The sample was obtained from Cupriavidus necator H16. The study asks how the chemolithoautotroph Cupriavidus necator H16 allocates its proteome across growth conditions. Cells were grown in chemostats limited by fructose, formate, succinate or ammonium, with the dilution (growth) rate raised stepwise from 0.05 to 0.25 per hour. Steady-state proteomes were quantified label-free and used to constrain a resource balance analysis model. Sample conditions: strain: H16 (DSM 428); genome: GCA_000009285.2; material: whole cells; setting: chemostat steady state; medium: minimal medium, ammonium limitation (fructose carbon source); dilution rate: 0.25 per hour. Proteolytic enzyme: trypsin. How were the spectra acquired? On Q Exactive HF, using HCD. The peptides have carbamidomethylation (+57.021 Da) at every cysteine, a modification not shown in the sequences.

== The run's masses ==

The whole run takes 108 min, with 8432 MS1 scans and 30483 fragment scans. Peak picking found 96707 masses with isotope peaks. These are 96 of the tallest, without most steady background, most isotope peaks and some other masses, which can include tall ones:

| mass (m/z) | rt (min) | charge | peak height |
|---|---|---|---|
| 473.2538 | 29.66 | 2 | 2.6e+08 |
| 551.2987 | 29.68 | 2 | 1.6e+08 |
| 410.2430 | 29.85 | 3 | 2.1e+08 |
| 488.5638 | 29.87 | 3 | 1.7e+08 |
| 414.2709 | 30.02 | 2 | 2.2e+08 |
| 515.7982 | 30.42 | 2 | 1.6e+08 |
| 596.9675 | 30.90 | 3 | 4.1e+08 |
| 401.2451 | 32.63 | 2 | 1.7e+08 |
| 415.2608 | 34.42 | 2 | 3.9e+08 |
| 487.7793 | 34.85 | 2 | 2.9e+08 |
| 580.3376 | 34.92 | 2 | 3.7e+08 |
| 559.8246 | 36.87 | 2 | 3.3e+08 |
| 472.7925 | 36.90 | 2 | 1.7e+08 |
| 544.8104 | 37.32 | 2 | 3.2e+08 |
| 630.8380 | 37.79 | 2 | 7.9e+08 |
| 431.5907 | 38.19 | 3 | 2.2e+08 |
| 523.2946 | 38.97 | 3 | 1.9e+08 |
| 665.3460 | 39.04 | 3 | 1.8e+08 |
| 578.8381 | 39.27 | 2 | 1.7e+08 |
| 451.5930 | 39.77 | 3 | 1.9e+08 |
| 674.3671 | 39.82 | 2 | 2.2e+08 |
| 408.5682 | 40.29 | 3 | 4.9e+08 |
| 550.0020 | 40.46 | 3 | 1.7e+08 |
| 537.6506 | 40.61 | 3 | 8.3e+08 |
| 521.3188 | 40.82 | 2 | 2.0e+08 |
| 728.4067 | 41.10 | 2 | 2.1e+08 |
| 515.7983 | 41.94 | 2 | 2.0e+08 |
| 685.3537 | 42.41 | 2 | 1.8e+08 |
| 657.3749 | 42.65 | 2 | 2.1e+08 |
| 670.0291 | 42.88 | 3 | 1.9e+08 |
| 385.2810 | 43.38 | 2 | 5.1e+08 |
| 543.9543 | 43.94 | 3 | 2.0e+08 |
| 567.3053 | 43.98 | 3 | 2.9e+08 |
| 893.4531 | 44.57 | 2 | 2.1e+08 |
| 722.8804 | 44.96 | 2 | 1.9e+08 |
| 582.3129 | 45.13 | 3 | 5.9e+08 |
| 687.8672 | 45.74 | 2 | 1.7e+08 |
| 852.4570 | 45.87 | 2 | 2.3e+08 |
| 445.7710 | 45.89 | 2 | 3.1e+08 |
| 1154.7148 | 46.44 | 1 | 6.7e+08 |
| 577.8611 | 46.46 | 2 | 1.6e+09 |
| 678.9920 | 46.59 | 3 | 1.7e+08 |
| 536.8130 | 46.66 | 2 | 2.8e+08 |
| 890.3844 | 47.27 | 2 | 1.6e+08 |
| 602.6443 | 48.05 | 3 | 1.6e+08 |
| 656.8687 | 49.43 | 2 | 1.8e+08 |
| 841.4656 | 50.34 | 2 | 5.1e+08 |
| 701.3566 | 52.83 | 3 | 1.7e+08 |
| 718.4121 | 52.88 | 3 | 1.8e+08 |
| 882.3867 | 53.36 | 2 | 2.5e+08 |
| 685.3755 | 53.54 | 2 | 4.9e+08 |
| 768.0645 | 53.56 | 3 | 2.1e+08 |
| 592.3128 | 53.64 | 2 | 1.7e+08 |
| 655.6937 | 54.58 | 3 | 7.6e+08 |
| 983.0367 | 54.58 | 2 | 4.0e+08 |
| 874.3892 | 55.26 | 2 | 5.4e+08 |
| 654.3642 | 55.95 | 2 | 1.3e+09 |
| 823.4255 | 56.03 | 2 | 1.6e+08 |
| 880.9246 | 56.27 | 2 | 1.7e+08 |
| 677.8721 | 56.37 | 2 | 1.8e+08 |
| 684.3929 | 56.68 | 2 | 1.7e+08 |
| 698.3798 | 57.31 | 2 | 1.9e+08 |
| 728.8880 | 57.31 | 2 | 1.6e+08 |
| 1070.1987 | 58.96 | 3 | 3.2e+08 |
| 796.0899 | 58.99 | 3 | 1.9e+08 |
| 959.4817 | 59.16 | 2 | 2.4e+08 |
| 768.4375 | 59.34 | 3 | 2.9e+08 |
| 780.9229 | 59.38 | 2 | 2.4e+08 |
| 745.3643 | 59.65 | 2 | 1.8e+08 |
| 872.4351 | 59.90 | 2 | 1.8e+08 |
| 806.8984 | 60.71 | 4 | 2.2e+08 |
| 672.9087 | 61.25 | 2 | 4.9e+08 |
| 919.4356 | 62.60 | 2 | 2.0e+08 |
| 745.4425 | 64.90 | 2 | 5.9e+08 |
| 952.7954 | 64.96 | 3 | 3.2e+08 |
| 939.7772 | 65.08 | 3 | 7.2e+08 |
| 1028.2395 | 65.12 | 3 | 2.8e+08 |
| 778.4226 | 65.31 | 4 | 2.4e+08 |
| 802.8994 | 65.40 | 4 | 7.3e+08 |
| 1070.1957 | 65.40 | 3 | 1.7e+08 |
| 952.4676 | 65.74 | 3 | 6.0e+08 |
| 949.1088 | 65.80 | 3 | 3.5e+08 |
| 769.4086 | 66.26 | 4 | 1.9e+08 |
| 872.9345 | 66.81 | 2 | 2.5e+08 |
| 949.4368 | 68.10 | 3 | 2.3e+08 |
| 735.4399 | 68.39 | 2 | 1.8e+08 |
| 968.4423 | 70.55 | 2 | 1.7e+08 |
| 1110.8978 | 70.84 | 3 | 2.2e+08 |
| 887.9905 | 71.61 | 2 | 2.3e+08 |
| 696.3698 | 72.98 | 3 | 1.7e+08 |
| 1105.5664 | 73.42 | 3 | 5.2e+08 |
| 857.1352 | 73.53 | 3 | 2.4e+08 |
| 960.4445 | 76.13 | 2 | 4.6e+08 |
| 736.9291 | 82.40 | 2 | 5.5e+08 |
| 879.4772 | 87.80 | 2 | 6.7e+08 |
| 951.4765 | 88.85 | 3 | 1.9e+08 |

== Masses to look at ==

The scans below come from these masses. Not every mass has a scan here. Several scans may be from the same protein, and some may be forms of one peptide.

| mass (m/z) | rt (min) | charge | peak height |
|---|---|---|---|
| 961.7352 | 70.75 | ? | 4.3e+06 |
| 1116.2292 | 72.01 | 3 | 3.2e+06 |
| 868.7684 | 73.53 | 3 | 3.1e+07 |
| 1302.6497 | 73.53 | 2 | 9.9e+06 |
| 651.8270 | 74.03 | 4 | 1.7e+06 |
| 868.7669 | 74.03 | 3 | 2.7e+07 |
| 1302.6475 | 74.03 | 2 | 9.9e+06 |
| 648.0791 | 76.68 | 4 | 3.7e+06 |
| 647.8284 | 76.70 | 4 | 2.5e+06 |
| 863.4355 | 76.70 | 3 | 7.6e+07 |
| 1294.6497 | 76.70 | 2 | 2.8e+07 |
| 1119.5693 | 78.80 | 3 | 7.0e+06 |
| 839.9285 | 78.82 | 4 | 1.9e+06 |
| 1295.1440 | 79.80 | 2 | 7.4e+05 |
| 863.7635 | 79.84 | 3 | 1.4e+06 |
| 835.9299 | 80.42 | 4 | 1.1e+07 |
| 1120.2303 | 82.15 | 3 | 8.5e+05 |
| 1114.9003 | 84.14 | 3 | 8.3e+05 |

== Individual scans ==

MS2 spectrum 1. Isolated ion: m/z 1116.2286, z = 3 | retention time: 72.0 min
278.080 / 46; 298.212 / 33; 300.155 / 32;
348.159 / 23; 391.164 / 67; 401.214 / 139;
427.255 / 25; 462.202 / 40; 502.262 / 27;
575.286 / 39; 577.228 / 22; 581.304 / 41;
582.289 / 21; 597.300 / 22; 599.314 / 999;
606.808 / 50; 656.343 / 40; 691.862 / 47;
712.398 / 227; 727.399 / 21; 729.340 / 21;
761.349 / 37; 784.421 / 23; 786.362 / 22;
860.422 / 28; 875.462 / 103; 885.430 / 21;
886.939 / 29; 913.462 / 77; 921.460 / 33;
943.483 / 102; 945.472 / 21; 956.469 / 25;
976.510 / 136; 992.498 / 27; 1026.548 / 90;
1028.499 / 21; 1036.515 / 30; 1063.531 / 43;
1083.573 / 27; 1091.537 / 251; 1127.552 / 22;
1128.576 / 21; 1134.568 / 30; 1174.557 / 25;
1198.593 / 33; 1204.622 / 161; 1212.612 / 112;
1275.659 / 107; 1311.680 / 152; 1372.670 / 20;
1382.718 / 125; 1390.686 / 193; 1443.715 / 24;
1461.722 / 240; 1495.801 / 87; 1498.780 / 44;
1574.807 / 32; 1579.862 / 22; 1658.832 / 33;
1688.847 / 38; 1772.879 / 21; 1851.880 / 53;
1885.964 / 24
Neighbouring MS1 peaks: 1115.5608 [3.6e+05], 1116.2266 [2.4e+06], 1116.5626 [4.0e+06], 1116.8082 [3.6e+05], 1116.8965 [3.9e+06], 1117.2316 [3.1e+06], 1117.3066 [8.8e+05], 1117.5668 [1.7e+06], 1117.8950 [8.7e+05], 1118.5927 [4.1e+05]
Fragment ions: y3 401.214, y4 502.262, y6 712.398, y7 875.462, y8 976.510, y9 1091.537, y10 1204.622, y11 1275.659, y12 1390.686, y13 1461.722, y14 1574.807, y15 1688.847, y16 1851.880, b3 298.212, b4 427.255, b7 727.399, b8 784.421, b9 913.462, b10 1026.548, b11 1083.573, b12 1212.612, b12++ 606.808, b13 1311.680, b13++ 656.343, b14 1382.718, b14++ 691.862, b15 1495.801, b16 1658.832, b17 1772.879, b17++ 886.939, b18 1885.964, b18++ 943.483, b20++ 1036.515, b22++ 1128.576, y5-NH3 582.289, y12-H2O 1372.670, y13-H2O 1443.715, int M[+31.9898]N 278.080, int LEG 300.155, int AIM[+31.9898] 348.159, int IM[+31.9898]N 391.164, int AIM[+31.9898]N 462.202
Candidate: LALEGDKGELGEVAIM[+31.9898]NLADALDTYIPTPER
Assignment confidence: 90%

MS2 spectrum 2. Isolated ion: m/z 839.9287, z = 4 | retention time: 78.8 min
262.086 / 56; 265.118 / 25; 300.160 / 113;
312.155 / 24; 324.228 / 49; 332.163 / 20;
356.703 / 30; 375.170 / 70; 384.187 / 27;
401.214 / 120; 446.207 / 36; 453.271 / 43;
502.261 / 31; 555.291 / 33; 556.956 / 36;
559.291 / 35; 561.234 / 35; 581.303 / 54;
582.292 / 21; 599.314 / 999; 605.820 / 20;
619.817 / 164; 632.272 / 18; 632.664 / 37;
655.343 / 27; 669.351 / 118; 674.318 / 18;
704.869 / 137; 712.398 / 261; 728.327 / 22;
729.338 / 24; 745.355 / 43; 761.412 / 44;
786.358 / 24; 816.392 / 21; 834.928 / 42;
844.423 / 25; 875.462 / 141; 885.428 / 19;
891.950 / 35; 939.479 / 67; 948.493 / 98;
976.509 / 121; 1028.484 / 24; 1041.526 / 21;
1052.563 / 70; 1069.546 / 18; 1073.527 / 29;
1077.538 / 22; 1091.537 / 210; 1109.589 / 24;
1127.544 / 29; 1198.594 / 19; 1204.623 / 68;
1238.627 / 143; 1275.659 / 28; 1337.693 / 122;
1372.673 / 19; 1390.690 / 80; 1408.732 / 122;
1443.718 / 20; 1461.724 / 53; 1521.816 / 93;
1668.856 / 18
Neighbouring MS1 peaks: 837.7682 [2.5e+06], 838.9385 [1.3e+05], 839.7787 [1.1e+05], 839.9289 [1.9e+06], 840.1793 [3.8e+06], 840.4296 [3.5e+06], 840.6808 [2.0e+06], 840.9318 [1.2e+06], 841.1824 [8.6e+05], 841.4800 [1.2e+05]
Fragment ions: y3 401.214, y4 502.261, y5 599.314, y5++ 300.160, y6 712.398, y6++ 356.703, y7 875.462, y8 976.509, y9 1091.537, y10 1204.623, y11 1275.659, y12 1390.690, y13 1461.724, b3 324.228, b4 453.271, b9 939.479, b10 1052.563, b11 1109.589, b11++ 555.291, b12 1238.627, b12++ 619.817, b13 1337.693, b13++ 669.351, b14 1408.732, b14++ 704.869, b15 1521.816, b15++ 761.412, b16 1668.856, b16++ 834.928, b17++ 891.950, b18++ 948.493, b20++ 1041.526, y3-NH3 384.187, y5-H2O 581.303, y5-NH3 582.292, y9-H2O 1073.527, y12-H2O 1372.673, y13-H2O 1443.718, int M[+15.9949]N 262.086, int TY 265.118, int AIM[+15.9949] 332.163, int IM[+15.9949]N 375.170, int AIM[+15.9949]N 446.207
Candidate: [+26.0157]-LALEGDKGELGEVAIM[+15.9949]NLADALDTYIPTPER
Assignment confidence: 35%
Other candidates: something unlisted [65%]

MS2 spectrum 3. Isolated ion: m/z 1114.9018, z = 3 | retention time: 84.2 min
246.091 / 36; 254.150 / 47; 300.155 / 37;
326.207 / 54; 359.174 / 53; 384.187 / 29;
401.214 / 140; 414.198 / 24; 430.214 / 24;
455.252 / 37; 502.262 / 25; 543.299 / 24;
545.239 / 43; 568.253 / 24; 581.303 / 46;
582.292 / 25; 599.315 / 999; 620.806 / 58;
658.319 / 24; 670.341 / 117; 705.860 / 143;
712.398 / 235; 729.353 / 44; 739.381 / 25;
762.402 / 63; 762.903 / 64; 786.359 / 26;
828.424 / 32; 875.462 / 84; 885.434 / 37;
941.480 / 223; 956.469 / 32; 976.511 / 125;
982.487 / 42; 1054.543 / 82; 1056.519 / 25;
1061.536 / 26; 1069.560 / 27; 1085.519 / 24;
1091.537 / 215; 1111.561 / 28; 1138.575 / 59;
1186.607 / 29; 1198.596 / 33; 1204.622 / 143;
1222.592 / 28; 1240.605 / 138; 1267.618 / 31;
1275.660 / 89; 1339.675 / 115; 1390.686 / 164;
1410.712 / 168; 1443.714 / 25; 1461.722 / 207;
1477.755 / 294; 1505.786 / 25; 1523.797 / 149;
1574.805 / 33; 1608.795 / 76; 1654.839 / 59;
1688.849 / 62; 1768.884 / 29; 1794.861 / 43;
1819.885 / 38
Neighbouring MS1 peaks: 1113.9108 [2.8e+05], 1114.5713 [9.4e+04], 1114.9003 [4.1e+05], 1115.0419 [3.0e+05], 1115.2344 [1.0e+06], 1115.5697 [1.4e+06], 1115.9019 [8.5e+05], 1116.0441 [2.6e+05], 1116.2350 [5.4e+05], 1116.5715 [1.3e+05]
Fragment ions: none made
Candidate: not identified

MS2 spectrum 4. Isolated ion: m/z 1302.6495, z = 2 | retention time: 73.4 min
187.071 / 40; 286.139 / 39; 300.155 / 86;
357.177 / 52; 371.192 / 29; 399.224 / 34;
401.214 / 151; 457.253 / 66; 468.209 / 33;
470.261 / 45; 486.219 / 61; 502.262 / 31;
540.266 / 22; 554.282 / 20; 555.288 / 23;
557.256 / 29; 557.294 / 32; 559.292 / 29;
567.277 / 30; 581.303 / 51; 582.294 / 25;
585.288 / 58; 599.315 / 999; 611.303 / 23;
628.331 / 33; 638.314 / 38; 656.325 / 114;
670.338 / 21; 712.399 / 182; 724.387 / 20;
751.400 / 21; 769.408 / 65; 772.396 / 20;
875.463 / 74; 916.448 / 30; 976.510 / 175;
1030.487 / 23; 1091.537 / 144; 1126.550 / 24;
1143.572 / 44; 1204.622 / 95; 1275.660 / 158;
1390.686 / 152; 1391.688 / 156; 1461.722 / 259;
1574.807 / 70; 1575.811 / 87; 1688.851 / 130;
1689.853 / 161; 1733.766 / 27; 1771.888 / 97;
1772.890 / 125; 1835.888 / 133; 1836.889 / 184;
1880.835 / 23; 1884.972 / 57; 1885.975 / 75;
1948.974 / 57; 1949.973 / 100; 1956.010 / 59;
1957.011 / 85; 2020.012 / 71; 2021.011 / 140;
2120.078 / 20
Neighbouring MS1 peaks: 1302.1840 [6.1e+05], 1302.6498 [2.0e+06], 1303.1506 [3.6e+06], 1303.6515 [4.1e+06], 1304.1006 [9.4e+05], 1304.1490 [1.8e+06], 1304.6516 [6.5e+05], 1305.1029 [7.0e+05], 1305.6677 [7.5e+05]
Relative to scan 1, the neutral mass is about 742.38 Da lighter. The peaks in common include that scan's y8, y9, y10, y11, y12, y13, y14 and y15. Shifted by that mass: that scan's b16 to 916.448 (b9 here), b17 to 1030.487 (b10 here), b18 to 1143.572 (b11 here).
Fragment ions: y3 401.214, y4 502.262, y5 599.315, y6 712.399, y7 875.463, y8 976.510, y9 1091.537, y10 1204.622, y11 1275.660, y12 1390.686, y13 1461.722, y14 1574.807, y15 1688.851, y16 1835.888, y17 1948.974, y18 2020.012, b2 187.071, b3 300.155, b4 357.177, b5 486.219, b6 585.288, b7 656.325, b8 769.408, b9 916.448, b10 1030.487, b11 1143.572, y5-H2O 581.303, y5-NH3 582.294, y16-CH4SO 1771.888, y17-CH4SO 1884.972, y18-CH4SO 1956.010, b5-H2O 468.209, b6-H2O 567.277, b7-H2O 638.314, b8-H2O 751.400, b11-NH3 1126.550, a6 557.294, a7 628.331, int GEV 286.139, int LADA 371.192, int LGEV 399.224, y12 isotope 1391.688, y14 isotope 1575.811, y15 isotope 1689.853, y16-CH4SO isotope 1772.890, y16 isotope 1836.889, y17-CH4SO isotope 1885.975, y17 isotope 1949.973, y18-CH4SO isotope 1957.011, y18 isotope 2021.011
Candidate: GELGEVAIM[+15.9949]NLADALDTYIPTPER
Assignment confidence: 99%

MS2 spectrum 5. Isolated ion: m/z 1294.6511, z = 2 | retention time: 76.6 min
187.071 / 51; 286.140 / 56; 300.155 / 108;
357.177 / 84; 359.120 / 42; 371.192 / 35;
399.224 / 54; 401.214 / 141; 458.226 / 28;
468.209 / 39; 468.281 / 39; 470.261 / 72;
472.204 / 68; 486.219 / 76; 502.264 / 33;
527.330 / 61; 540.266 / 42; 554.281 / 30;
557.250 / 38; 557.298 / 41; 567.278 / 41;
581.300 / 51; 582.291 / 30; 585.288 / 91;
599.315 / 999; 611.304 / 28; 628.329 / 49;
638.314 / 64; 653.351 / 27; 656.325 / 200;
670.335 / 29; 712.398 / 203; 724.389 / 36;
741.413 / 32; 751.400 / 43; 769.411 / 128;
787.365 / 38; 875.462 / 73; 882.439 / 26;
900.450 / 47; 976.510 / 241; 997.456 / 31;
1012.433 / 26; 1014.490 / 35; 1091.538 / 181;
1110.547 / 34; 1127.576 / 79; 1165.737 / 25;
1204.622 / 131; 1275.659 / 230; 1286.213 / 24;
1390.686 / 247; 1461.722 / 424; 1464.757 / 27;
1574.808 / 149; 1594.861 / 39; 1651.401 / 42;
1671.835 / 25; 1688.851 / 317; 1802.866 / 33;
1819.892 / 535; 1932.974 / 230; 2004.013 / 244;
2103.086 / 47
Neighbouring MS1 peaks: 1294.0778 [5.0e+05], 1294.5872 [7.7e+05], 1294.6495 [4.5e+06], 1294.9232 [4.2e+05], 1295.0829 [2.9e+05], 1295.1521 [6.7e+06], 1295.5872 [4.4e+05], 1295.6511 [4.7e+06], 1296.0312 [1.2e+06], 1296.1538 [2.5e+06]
Compared with scan 4, the neutral mass is about 16.00 Da lighter. The peaks in common include scan 4's y8, y9, y10, y11, y12, y13, y14 and y15. Moved by the same mass: that scan's b9 to 900.450, b10 to 1014.490, b11 to 1127.576, y16 to 1819.892, y17 to 1932.974.
Fragment ions: y3 401.214, y4 502.264, y5 599.315, y6 712.398, y7 875.462, y8 976.510, y9 1091.538, y10 1204.622, y11 1275.659, y12 1390.686, y13 1461.722, y14 1574.808, y15 1688.851, y16 1819.892, y17 1932.974, y18 2004.013, y19 2103.086, b2 187.071, b3 300.155, b4 357.177, b5 486.219, b6 585.288, b7 656.325, b8 769.411, b9 900.450, b10 1014.490, b11 1127.576, y5-H2O 581.300, y5-NH3 582.291, y15-NH3 1671.835, y16-NH3 1802.866, b5-H2O 468.209, b6-H2O 567.278, b7-H2O 638.314, b8-H2O 751.400, b9-H2O 882.439, b11-NH3 1110.547, a5 458.226, a7 628.329, a8 741.413, int GEV 286.140, int LADA 371.192, int LGEV 399.224
Candidate: GELGEVAIMNLADALDTYIPTPER
Assignment confidence: 99%

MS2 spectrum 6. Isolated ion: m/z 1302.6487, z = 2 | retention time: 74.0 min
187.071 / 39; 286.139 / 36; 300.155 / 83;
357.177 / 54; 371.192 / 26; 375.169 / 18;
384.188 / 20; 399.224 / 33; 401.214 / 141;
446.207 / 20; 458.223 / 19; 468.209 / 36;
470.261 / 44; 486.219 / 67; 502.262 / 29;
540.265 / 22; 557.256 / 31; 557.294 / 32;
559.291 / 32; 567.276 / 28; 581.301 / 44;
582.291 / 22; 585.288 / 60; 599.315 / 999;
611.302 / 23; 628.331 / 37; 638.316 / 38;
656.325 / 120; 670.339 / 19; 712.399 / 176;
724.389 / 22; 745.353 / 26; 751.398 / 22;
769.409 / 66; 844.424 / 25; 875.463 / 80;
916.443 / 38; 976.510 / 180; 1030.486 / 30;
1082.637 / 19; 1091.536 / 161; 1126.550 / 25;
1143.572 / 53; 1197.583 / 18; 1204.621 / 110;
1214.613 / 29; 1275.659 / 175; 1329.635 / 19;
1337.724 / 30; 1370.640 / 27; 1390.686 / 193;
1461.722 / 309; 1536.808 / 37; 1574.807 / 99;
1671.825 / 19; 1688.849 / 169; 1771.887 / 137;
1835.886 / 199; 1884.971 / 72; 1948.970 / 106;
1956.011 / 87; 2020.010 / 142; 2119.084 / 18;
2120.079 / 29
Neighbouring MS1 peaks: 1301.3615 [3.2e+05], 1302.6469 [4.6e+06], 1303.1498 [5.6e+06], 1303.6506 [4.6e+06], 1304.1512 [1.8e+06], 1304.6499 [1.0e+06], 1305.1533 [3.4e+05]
Same precursor as scan 4. Shared peaks include that scan's y11, y12, y13, y14, y15, y16, y17 and y18.
Fragment ions: y3 401.214, y4 502.262, y5 599.315, y6 712.399, y7 875.463, y8 976.510, y9 1091.536, y10 1204.621, y11 1275.659, y12 1390.686, y13 1461.722, y14 1574.807, y15 1688.849, y16 1835.886, y17 1948.970, y18 2020.010, y19 2119.084, b2 187.071, b3 300.155, b4 357.177, b5 486.219, b6 585.288, b7 656.325, b8 769.409, b9 916.443, b10 1030.486, b11 1143.572, b12 1214.613, b13 1329.635, y3-NH3 384.188, y5-H2O 581.301, y5-NH3 582.291, y15-NH3 1671.825, y16-CH4SO 1771.887, y17-CH4SO 1884.971, y18-CH4SO 1956.011, b5-H2O 468.209, b6-H2O 567.276, b7-H2O 638.316, b8-H2O 751.398, b11-NH3 1126.550, b12-NH3 1197.583, a5 458.223, a6 557.294, a7 628.331, int GEV 286.139, int LADA 371.192, int IM[+15.9949]N 375.169, int LGEV 399.224, int AIM[+15.9949]N 446.207, y19 isotope 2120.079
Candidate: GELGEVAIM[+15.9949]NLADALDTYIPTPER
Assignment confidence: 99%

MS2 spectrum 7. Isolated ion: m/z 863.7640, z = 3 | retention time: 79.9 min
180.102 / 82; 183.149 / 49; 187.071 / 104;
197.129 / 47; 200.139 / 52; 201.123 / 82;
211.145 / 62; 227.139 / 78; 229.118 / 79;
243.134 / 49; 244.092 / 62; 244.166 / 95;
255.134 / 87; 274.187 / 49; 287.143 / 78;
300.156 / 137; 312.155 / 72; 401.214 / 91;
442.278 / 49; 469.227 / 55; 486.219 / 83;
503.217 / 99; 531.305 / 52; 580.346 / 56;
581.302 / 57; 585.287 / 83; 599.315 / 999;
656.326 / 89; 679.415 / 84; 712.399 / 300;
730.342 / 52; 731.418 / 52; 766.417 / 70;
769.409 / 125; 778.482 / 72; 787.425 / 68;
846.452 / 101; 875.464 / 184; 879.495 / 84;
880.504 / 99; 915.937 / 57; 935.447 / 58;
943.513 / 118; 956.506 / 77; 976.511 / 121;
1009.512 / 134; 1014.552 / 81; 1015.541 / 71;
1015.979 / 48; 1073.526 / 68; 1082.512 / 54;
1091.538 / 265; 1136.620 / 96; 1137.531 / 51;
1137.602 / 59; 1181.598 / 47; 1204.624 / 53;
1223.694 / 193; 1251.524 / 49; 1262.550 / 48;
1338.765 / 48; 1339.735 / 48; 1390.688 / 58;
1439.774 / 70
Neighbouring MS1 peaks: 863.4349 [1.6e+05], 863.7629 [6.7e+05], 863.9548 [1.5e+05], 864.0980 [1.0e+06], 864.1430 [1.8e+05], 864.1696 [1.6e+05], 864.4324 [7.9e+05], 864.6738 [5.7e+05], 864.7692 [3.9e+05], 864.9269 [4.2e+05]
Against scan 5, this peptide measures about 0.98 Da heavier. Shared peaks include scan 5's y3, y5, y6, y7, y8, y9, y10 and y12.
Fragment ions: y3 401.214, y5 599.315, y6 712.399, y7 875.464, y8 976.511, y9 1091.538, y10 1204.624, y12 1390.688, b2 187.071, b3 300.156, b5 486.219, b6 585.287, b7 656.326, b8 769.409, y5-H2O 581.302, y9-H2O 1073.526, b12-H2O 1181.598, int IP-CO 183.149, int EV-CO 201.123, int IP 211.145, int EV 229.118, int EL 243.134
Candidate: GELGEVAIMN[+0.9840]LADALDTYIPTPER
Assignment confidence: 95%

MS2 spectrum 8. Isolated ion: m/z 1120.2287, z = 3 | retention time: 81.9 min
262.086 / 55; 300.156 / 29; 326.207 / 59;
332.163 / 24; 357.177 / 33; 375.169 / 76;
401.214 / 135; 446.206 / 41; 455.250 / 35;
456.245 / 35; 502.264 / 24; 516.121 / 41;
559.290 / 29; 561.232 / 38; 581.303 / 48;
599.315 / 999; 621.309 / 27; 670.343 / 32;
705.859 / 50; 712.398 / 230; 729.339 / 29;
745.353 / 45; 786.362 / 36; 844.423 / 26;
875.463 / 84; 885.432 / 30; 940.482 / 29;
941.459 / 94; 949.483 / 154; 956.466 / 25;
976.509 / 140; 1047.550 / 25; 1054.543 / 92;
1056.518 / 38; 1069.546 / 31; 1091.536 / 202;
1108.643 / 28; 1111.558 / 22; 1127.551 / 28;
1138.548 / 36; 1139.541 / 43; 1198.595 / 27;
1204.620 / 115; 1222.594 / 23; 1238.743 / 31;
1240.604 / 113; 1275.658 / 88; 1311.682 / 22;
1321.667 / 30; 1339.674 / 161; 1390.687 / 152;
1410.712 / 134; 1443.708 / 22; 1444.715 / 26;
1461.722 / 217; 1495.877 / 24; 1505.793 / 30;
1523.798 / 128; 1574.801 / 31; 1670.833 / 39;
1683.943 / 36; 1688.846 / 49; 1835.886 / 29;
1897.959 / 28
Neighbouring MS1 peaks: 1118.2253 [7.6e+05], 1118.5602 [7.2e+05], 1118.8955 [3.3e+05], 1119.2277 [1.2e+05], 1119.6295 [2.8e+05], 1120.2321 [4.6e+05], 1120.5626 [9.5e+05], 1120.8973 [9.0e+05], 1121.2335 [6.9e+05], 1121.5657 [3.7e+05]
Fragment ions: none made
Candidate: no confident match

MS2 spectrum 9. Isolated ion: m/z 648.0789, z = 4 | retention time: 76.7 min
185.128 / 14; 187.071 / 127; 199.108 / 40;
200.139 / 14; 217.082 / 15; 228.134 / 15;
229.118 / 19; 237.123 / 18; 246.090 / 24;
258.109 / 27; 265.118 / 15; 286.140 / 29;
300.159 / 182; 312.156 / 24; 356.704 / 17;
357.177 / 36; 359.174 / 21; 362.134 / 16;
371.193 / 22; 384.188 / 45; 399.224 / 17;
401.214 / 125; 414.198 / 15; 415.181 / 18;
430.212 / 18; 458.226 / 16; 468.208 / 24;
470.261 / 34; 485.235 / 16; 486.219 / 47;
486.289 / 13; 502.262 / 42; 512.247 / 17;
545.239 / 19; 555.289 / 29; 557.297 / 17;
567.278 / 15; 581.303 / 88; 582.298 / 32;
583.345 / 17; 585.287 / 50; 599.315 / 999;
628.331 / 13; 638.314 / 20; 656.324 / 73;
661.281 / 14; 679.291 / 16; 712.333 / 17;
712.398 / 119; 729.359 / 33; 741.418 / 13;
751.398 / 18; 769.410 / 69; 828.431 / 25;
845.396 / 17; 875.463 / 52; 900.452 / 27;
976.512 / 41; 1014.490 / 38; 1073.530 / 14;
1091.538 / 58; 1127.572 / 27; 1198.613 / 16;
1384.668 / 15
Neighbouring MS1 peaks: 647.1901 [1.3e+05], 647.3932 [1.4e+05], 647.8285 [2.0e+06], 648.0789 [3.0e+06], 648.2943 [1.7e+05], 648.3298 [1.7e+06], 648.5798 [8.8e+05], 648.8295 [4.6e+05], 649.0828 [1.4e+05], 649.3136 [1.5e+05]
Fragment ions: y3 401.214, y4 502.262, y5 599.315, y6 712.398, y6++ 356.704, y7 875.463, y8 976.512, y9 1091.538, b2 187.071, b4 357.177, b5 486.219, b6 585.287, b7 656.324, b8 769.410, b9 900.452, b10 1014.490, b11 1127.572, b12 1198.613, b14 1384.668, y3-NH3 384.188, y4-NH3 485.235, y5-H2O 581.303, y9-H2O 1073.530, b5-H2O 468.208, b6-H2O 567.278, b7-H2O 638.314, b8-H2O 751.398, a5 458.226, a7 628.331, a8 741.418, int AI 185.128, int PT 199.108, int NL-CO 200.139, int DT 217.082, int NL 228.134, int EV 229.118, int TY-CO 237.123, int MN 246.090, int ADA 258.109, int TY 265.118, int GEV 286.140, int IMN 359.174, int LADA 371.193, int LGEV 399.224, int NLAD 414.198, int DALD 415.181, int AIMN 430.212
Candidate: GELGEVAIMNLADALDTYIPTPER selected as M+1
Assignment confidence: 99%

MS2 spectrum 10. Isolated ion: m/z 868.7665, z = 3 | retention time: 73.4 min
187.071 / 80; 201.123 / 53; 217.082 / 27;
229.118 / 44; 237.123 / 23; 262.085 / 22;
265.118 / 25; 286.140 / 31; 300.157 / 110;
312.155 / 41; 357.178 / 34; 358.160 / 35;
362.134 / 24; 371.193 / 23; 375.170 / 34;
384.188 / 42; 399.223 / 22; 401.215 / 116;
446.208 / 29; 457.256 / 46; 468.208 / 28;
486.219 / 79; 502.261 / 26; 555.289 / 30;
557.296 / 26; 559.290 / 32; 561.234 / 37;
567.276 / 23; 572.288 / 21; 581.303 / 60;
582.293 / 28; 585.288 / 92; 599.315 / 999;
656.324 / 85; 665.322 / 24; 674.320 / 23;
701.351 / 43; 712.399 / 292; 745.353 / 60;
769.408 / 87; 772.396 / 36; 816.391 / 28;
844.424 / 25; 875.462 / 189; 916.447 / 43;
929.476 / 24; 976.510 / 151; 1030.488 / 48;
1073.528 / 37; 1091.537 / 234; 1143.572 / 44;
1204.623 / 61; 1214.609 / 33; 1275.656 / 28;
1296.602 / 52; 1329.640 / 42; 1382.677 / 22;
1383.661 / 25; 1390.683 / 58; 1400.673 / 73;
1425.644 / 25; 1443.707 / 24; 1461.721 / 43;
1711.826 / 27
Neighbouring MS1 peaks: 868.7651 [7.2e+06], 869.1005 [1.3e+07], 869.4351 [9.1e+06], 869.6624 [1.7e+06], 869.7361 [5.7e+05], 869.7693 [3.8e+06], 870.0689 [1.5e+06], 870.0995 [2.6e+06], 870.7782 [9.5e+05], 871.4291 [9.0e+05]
Same neutral mass as scan 6, at another charge. Shared peaks include that scan's y6, y7, y8, y9, y10, y11, y12 and y13.
Fragment ions: y3 401.215, y4 502.261, y5 599.315, y6 712.399, y7 875.462, y8 976.510, y9 1091.537, y10 1204.623, y11 1275.656, y12 1390.683, y13 1461.721, b2 187.071, b3 300.157, b4 357.178, b5 486.219, b6 585.288, b7 656.324, b8 769.408, b9 916.447, b10 1030.488, b11 1143.572, b12 1214.609, b13 1329.640, b14 1400.673, y3-NH3 384.188, y5-H2O 581.303, y5-NH3 582.293, y9-H2O 1073.528, y13-H2O 1443.707, b5-H2O 468.208, b6-H2O 567.276, b17-H2O 1711.826, a6 557.296, int EV-CO 201.123, int DT 217.082, int EV 229.118, int TY-CO 237.123, int M[+15.9949]N 262.085, int TY 265.118, int GEV 286.140, int LADA 371.193, int IM[+15.9949]N 375.170, int LGEV 399.223, int AIM[+15.9949]N 446.208
Candidate: GELGEVAIM[+15.9949]NLADALDTYIPTPER
Assignment confidence: 99%

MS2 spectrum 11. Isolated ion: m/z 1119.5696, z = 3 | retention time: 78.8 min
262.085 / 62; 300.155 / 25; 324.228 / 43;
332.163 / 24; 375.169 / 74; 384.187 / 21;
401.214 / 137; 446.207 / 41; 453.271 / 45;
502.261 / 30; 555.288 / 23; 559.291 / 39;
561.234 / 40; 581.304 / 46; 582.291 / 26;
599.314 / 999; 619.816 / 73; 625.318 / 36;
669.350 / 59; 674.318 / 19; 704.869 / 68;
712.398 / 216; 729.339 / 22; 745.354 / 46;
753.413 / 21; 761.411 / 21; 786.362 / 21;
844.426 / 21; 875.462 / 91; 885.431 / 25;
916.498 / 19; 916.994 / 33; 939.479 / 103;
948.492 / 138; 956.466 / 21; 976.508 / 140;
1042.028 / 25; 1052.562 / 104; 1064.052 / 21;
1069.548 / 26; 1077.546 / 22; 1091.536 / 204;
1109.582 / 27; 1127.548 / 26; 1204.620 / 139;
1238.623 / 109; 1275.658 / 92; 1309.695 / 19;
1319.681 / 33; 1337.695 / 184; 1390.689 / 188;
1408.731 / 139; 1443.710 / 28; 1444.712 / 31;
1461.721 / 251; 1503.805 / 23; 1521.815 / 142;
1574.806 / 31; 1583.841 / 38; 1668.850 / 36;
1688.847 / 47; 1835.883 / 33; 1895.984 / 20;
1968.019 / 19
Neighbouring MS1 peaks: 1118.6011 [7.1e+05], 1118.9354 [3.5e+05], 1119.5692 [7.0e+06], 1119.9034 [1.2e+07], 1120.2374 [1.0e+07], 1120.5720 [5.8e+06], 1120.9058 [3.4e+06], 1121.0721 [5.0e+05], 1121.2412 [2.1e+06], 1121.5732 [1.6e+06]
Against scan 4, the neutral mass is about 752.40 Da heavier. Recurring here: that scan's y9, y10, y11, y12, y13, y14, y15 and y16. Shifted by that mass: scan 4's b2 to 939.479 (b9 here), b3 to 1052.562 (b10 here), b4 to 1109.582 (b11 here), b5 to 1238.623 (b12 here), b6 to 1337.695 (b13 here).
Fragment ions: y3 401.214, y4 502.261, y5 599.314, y6 712.398, y7 875.462, y8 976.508, y9 1091.536, y10 1204.620, y11 1275.658, y12 1390.689, y13 1461.721, y14 1574.806, y15 1688.847, y16 1835.883, b3 324.228, b4 453.271, b6 625.318, b7 753.413, b9 939.479, b10 1052.562, b11 1109.582, b12 1238.623, b12++ 619.816, b13 1337.695, b13++ 669.350, b14 1408.731, b14++ 704.869, b15 1521.815, b15++ 761.411, b16 1668.850, b18 1895.984, b18++ 948.492, y3-NH3 384.187, y5-H2O 581.304, y5-NH3 582.291, y13-H2O 1443.710, b13-H2O 1319.681, b15-H2O 1503.805, a13 1309.695, int M[+15.9949]N 262.085, int LEG 300.155, int AIM[+15.9949] 332.163, int IM[+15.9949]N 375.169, int AIM[+15.9949]N 446.207, y13-H2O isotope 1444.712
Candidate: [+26.0157]-LALEGDKGELGEVAIM[+15.9949]NLADALDTYIPTPER
Assignment confidence: 65%
Other candidates: something unlisted [35%]

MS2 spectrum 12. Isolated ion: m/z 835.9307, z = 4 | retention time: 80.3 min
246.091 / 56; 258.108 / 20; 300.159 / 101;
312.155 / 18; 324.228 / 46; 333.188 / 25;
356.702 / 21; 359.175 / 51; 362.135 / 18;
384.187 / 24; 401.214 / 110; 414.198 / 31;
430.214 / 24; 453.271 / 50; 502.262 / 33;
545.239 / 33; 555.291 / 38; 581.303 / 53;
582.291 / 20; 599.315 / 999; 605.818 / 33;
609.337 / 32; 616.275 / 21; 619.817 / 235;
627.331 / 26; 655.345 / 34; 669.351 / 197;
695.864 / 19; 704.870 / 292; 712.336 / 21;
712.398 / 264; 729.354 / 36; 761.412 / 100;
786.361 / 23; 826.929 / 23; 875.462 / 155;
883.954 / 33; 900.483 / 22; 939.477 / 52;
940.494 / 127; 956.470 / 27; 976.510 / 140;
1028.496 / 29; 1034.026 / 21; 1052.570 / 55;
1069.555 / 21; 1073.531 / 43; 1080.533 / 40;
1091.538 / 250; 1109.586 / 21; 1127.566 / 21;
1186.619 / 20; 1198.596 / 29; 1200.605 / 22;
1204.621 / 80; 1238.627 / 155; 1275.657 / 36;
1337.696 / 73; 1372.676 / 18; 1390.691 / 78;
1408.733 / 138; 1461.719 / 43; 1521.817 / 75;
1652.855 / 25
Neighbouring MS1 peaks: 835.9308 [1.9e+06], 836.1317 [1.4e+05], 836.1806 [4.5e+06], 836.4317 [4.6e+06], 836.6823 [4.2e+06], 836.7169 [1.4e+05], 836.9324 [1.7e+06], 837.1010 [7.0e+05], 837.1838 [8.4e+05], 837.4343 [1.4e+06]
Fragment ions: y3 401.214, y4 502.262, y5 599.315, y5++ 300.159, y6 712.398, y6++ 356.702, y7 875.462, y8 976.510, y9 1091.538, y10 1204.621, y11 1275.657, y12 1390.691, y13 1461.719, b3 324.228, b4 453.271, b9 939.477, b10 1052.570, b11 1109.586, b11++ 555.291, b12 1238.627, b12++ 619.817, b13 1337.696, b13++ 669.351, b14 1408.733, b14++ 704.870, b15 1521.817, b15++ 761.412, b16 1652.855, b16++ 826.929, b17++ 883.954, b18++ 940.494, y3-NH3 384.187, y5-H2O 581.303, y5-NH3 582.291, y9-H2O 1073.531, y10-H2O 1186.619, y12-H2O 1372.676, b14-H2O++ 695.864, int MN 246.091, int ADA 258.108, int IMN 359.175, int NLAD 414.198, int AIMN 430.214
Candidate: [+26.0157]-LALEGDKGELGEVAIMNLADALDTYIPTPER
Assignment confidence: 45%
Other candidates: something unlisted [55%]

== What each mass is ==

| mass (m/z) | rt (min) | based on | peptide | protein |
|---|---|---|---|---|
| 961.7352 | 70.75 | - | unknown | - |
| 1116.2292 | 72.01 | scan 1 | LALEGDKGELGEVAIM[+31.9898]NLADALDTYIPTPER | tuf1 |
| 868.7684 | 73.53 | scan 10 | GELGEVAIM[+15.9949]NLADALDTYIPTPER | tuf1 |
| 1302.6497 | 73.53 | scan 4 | GELGEVAIM[+15.9949]NLADALDTYIPTPER | tuf1 |
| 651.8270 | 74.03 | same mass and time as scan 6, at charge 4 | GELGEVAIM[+15.9949]NLADALDTYIPTPER | tuf1 |
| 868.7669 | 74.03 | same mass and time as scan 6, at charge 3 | GELGEVAIM[+15.9949]NLADALDTYIPTPER | tuf1 |
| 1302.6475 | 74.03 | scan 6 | GELGEVAIM[+15.9949]NLADALDTYIPTPER | tuf1 |
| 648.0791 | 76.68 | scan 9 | GELGEVAIMNLADALDTYIPTPER selected as M+1 | tuf1 |
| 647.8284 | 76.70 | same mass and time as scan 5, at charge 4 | GELGEVAIMNLADALDTYIPTPER | tuf1 |
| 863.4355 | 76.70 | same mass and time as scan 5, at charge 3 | GELGEVAIMNLADALDTYIPTPER | tuf1 |
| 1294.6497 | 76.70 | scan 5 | GELGEVAIMNLADALDTYIPTPER | tuf1 |
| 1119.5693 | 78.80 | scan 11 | [+26.0157]-LALEGDKGELGEVAIM[+15.9949]NLADALDTYIPTPER (uncertain) | tuf1, if the peptide is right |
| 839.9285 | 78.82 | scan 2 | [+26.0157]-LALEGDKGELGEVAIM[+15.9949]NLADALDTYIPTPER (only a guess) | tuf1, if the peptide is right |
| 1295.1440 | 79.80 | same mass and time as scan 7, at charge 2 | GELGEVAIMN[+0.9840]LADALDTYIPTPER | tuf1 |
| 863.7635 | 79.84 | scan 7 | GELGEVAIMN[+0.9840]LADALDTYIPTPER | tuf1 |
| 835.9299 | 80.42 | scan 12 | [+26.0157]-LALEGDKGELGEVAIMNLADALDTYIPTPER (only a guess) | tuf1, if the peptide is right |
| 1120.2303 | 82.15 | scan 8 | unknown | - |
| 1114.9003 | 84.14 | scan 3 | unknown | - |

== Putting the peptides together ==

- Scans 1, 4, 5, 6, 7, 9 and 10: 2 peptides of Elongation factor Tu (tuf1, Q0K5Z9). These scans cover residues 177-207 of its 396 residues. Scans 2, 11 and 12 may belong here too.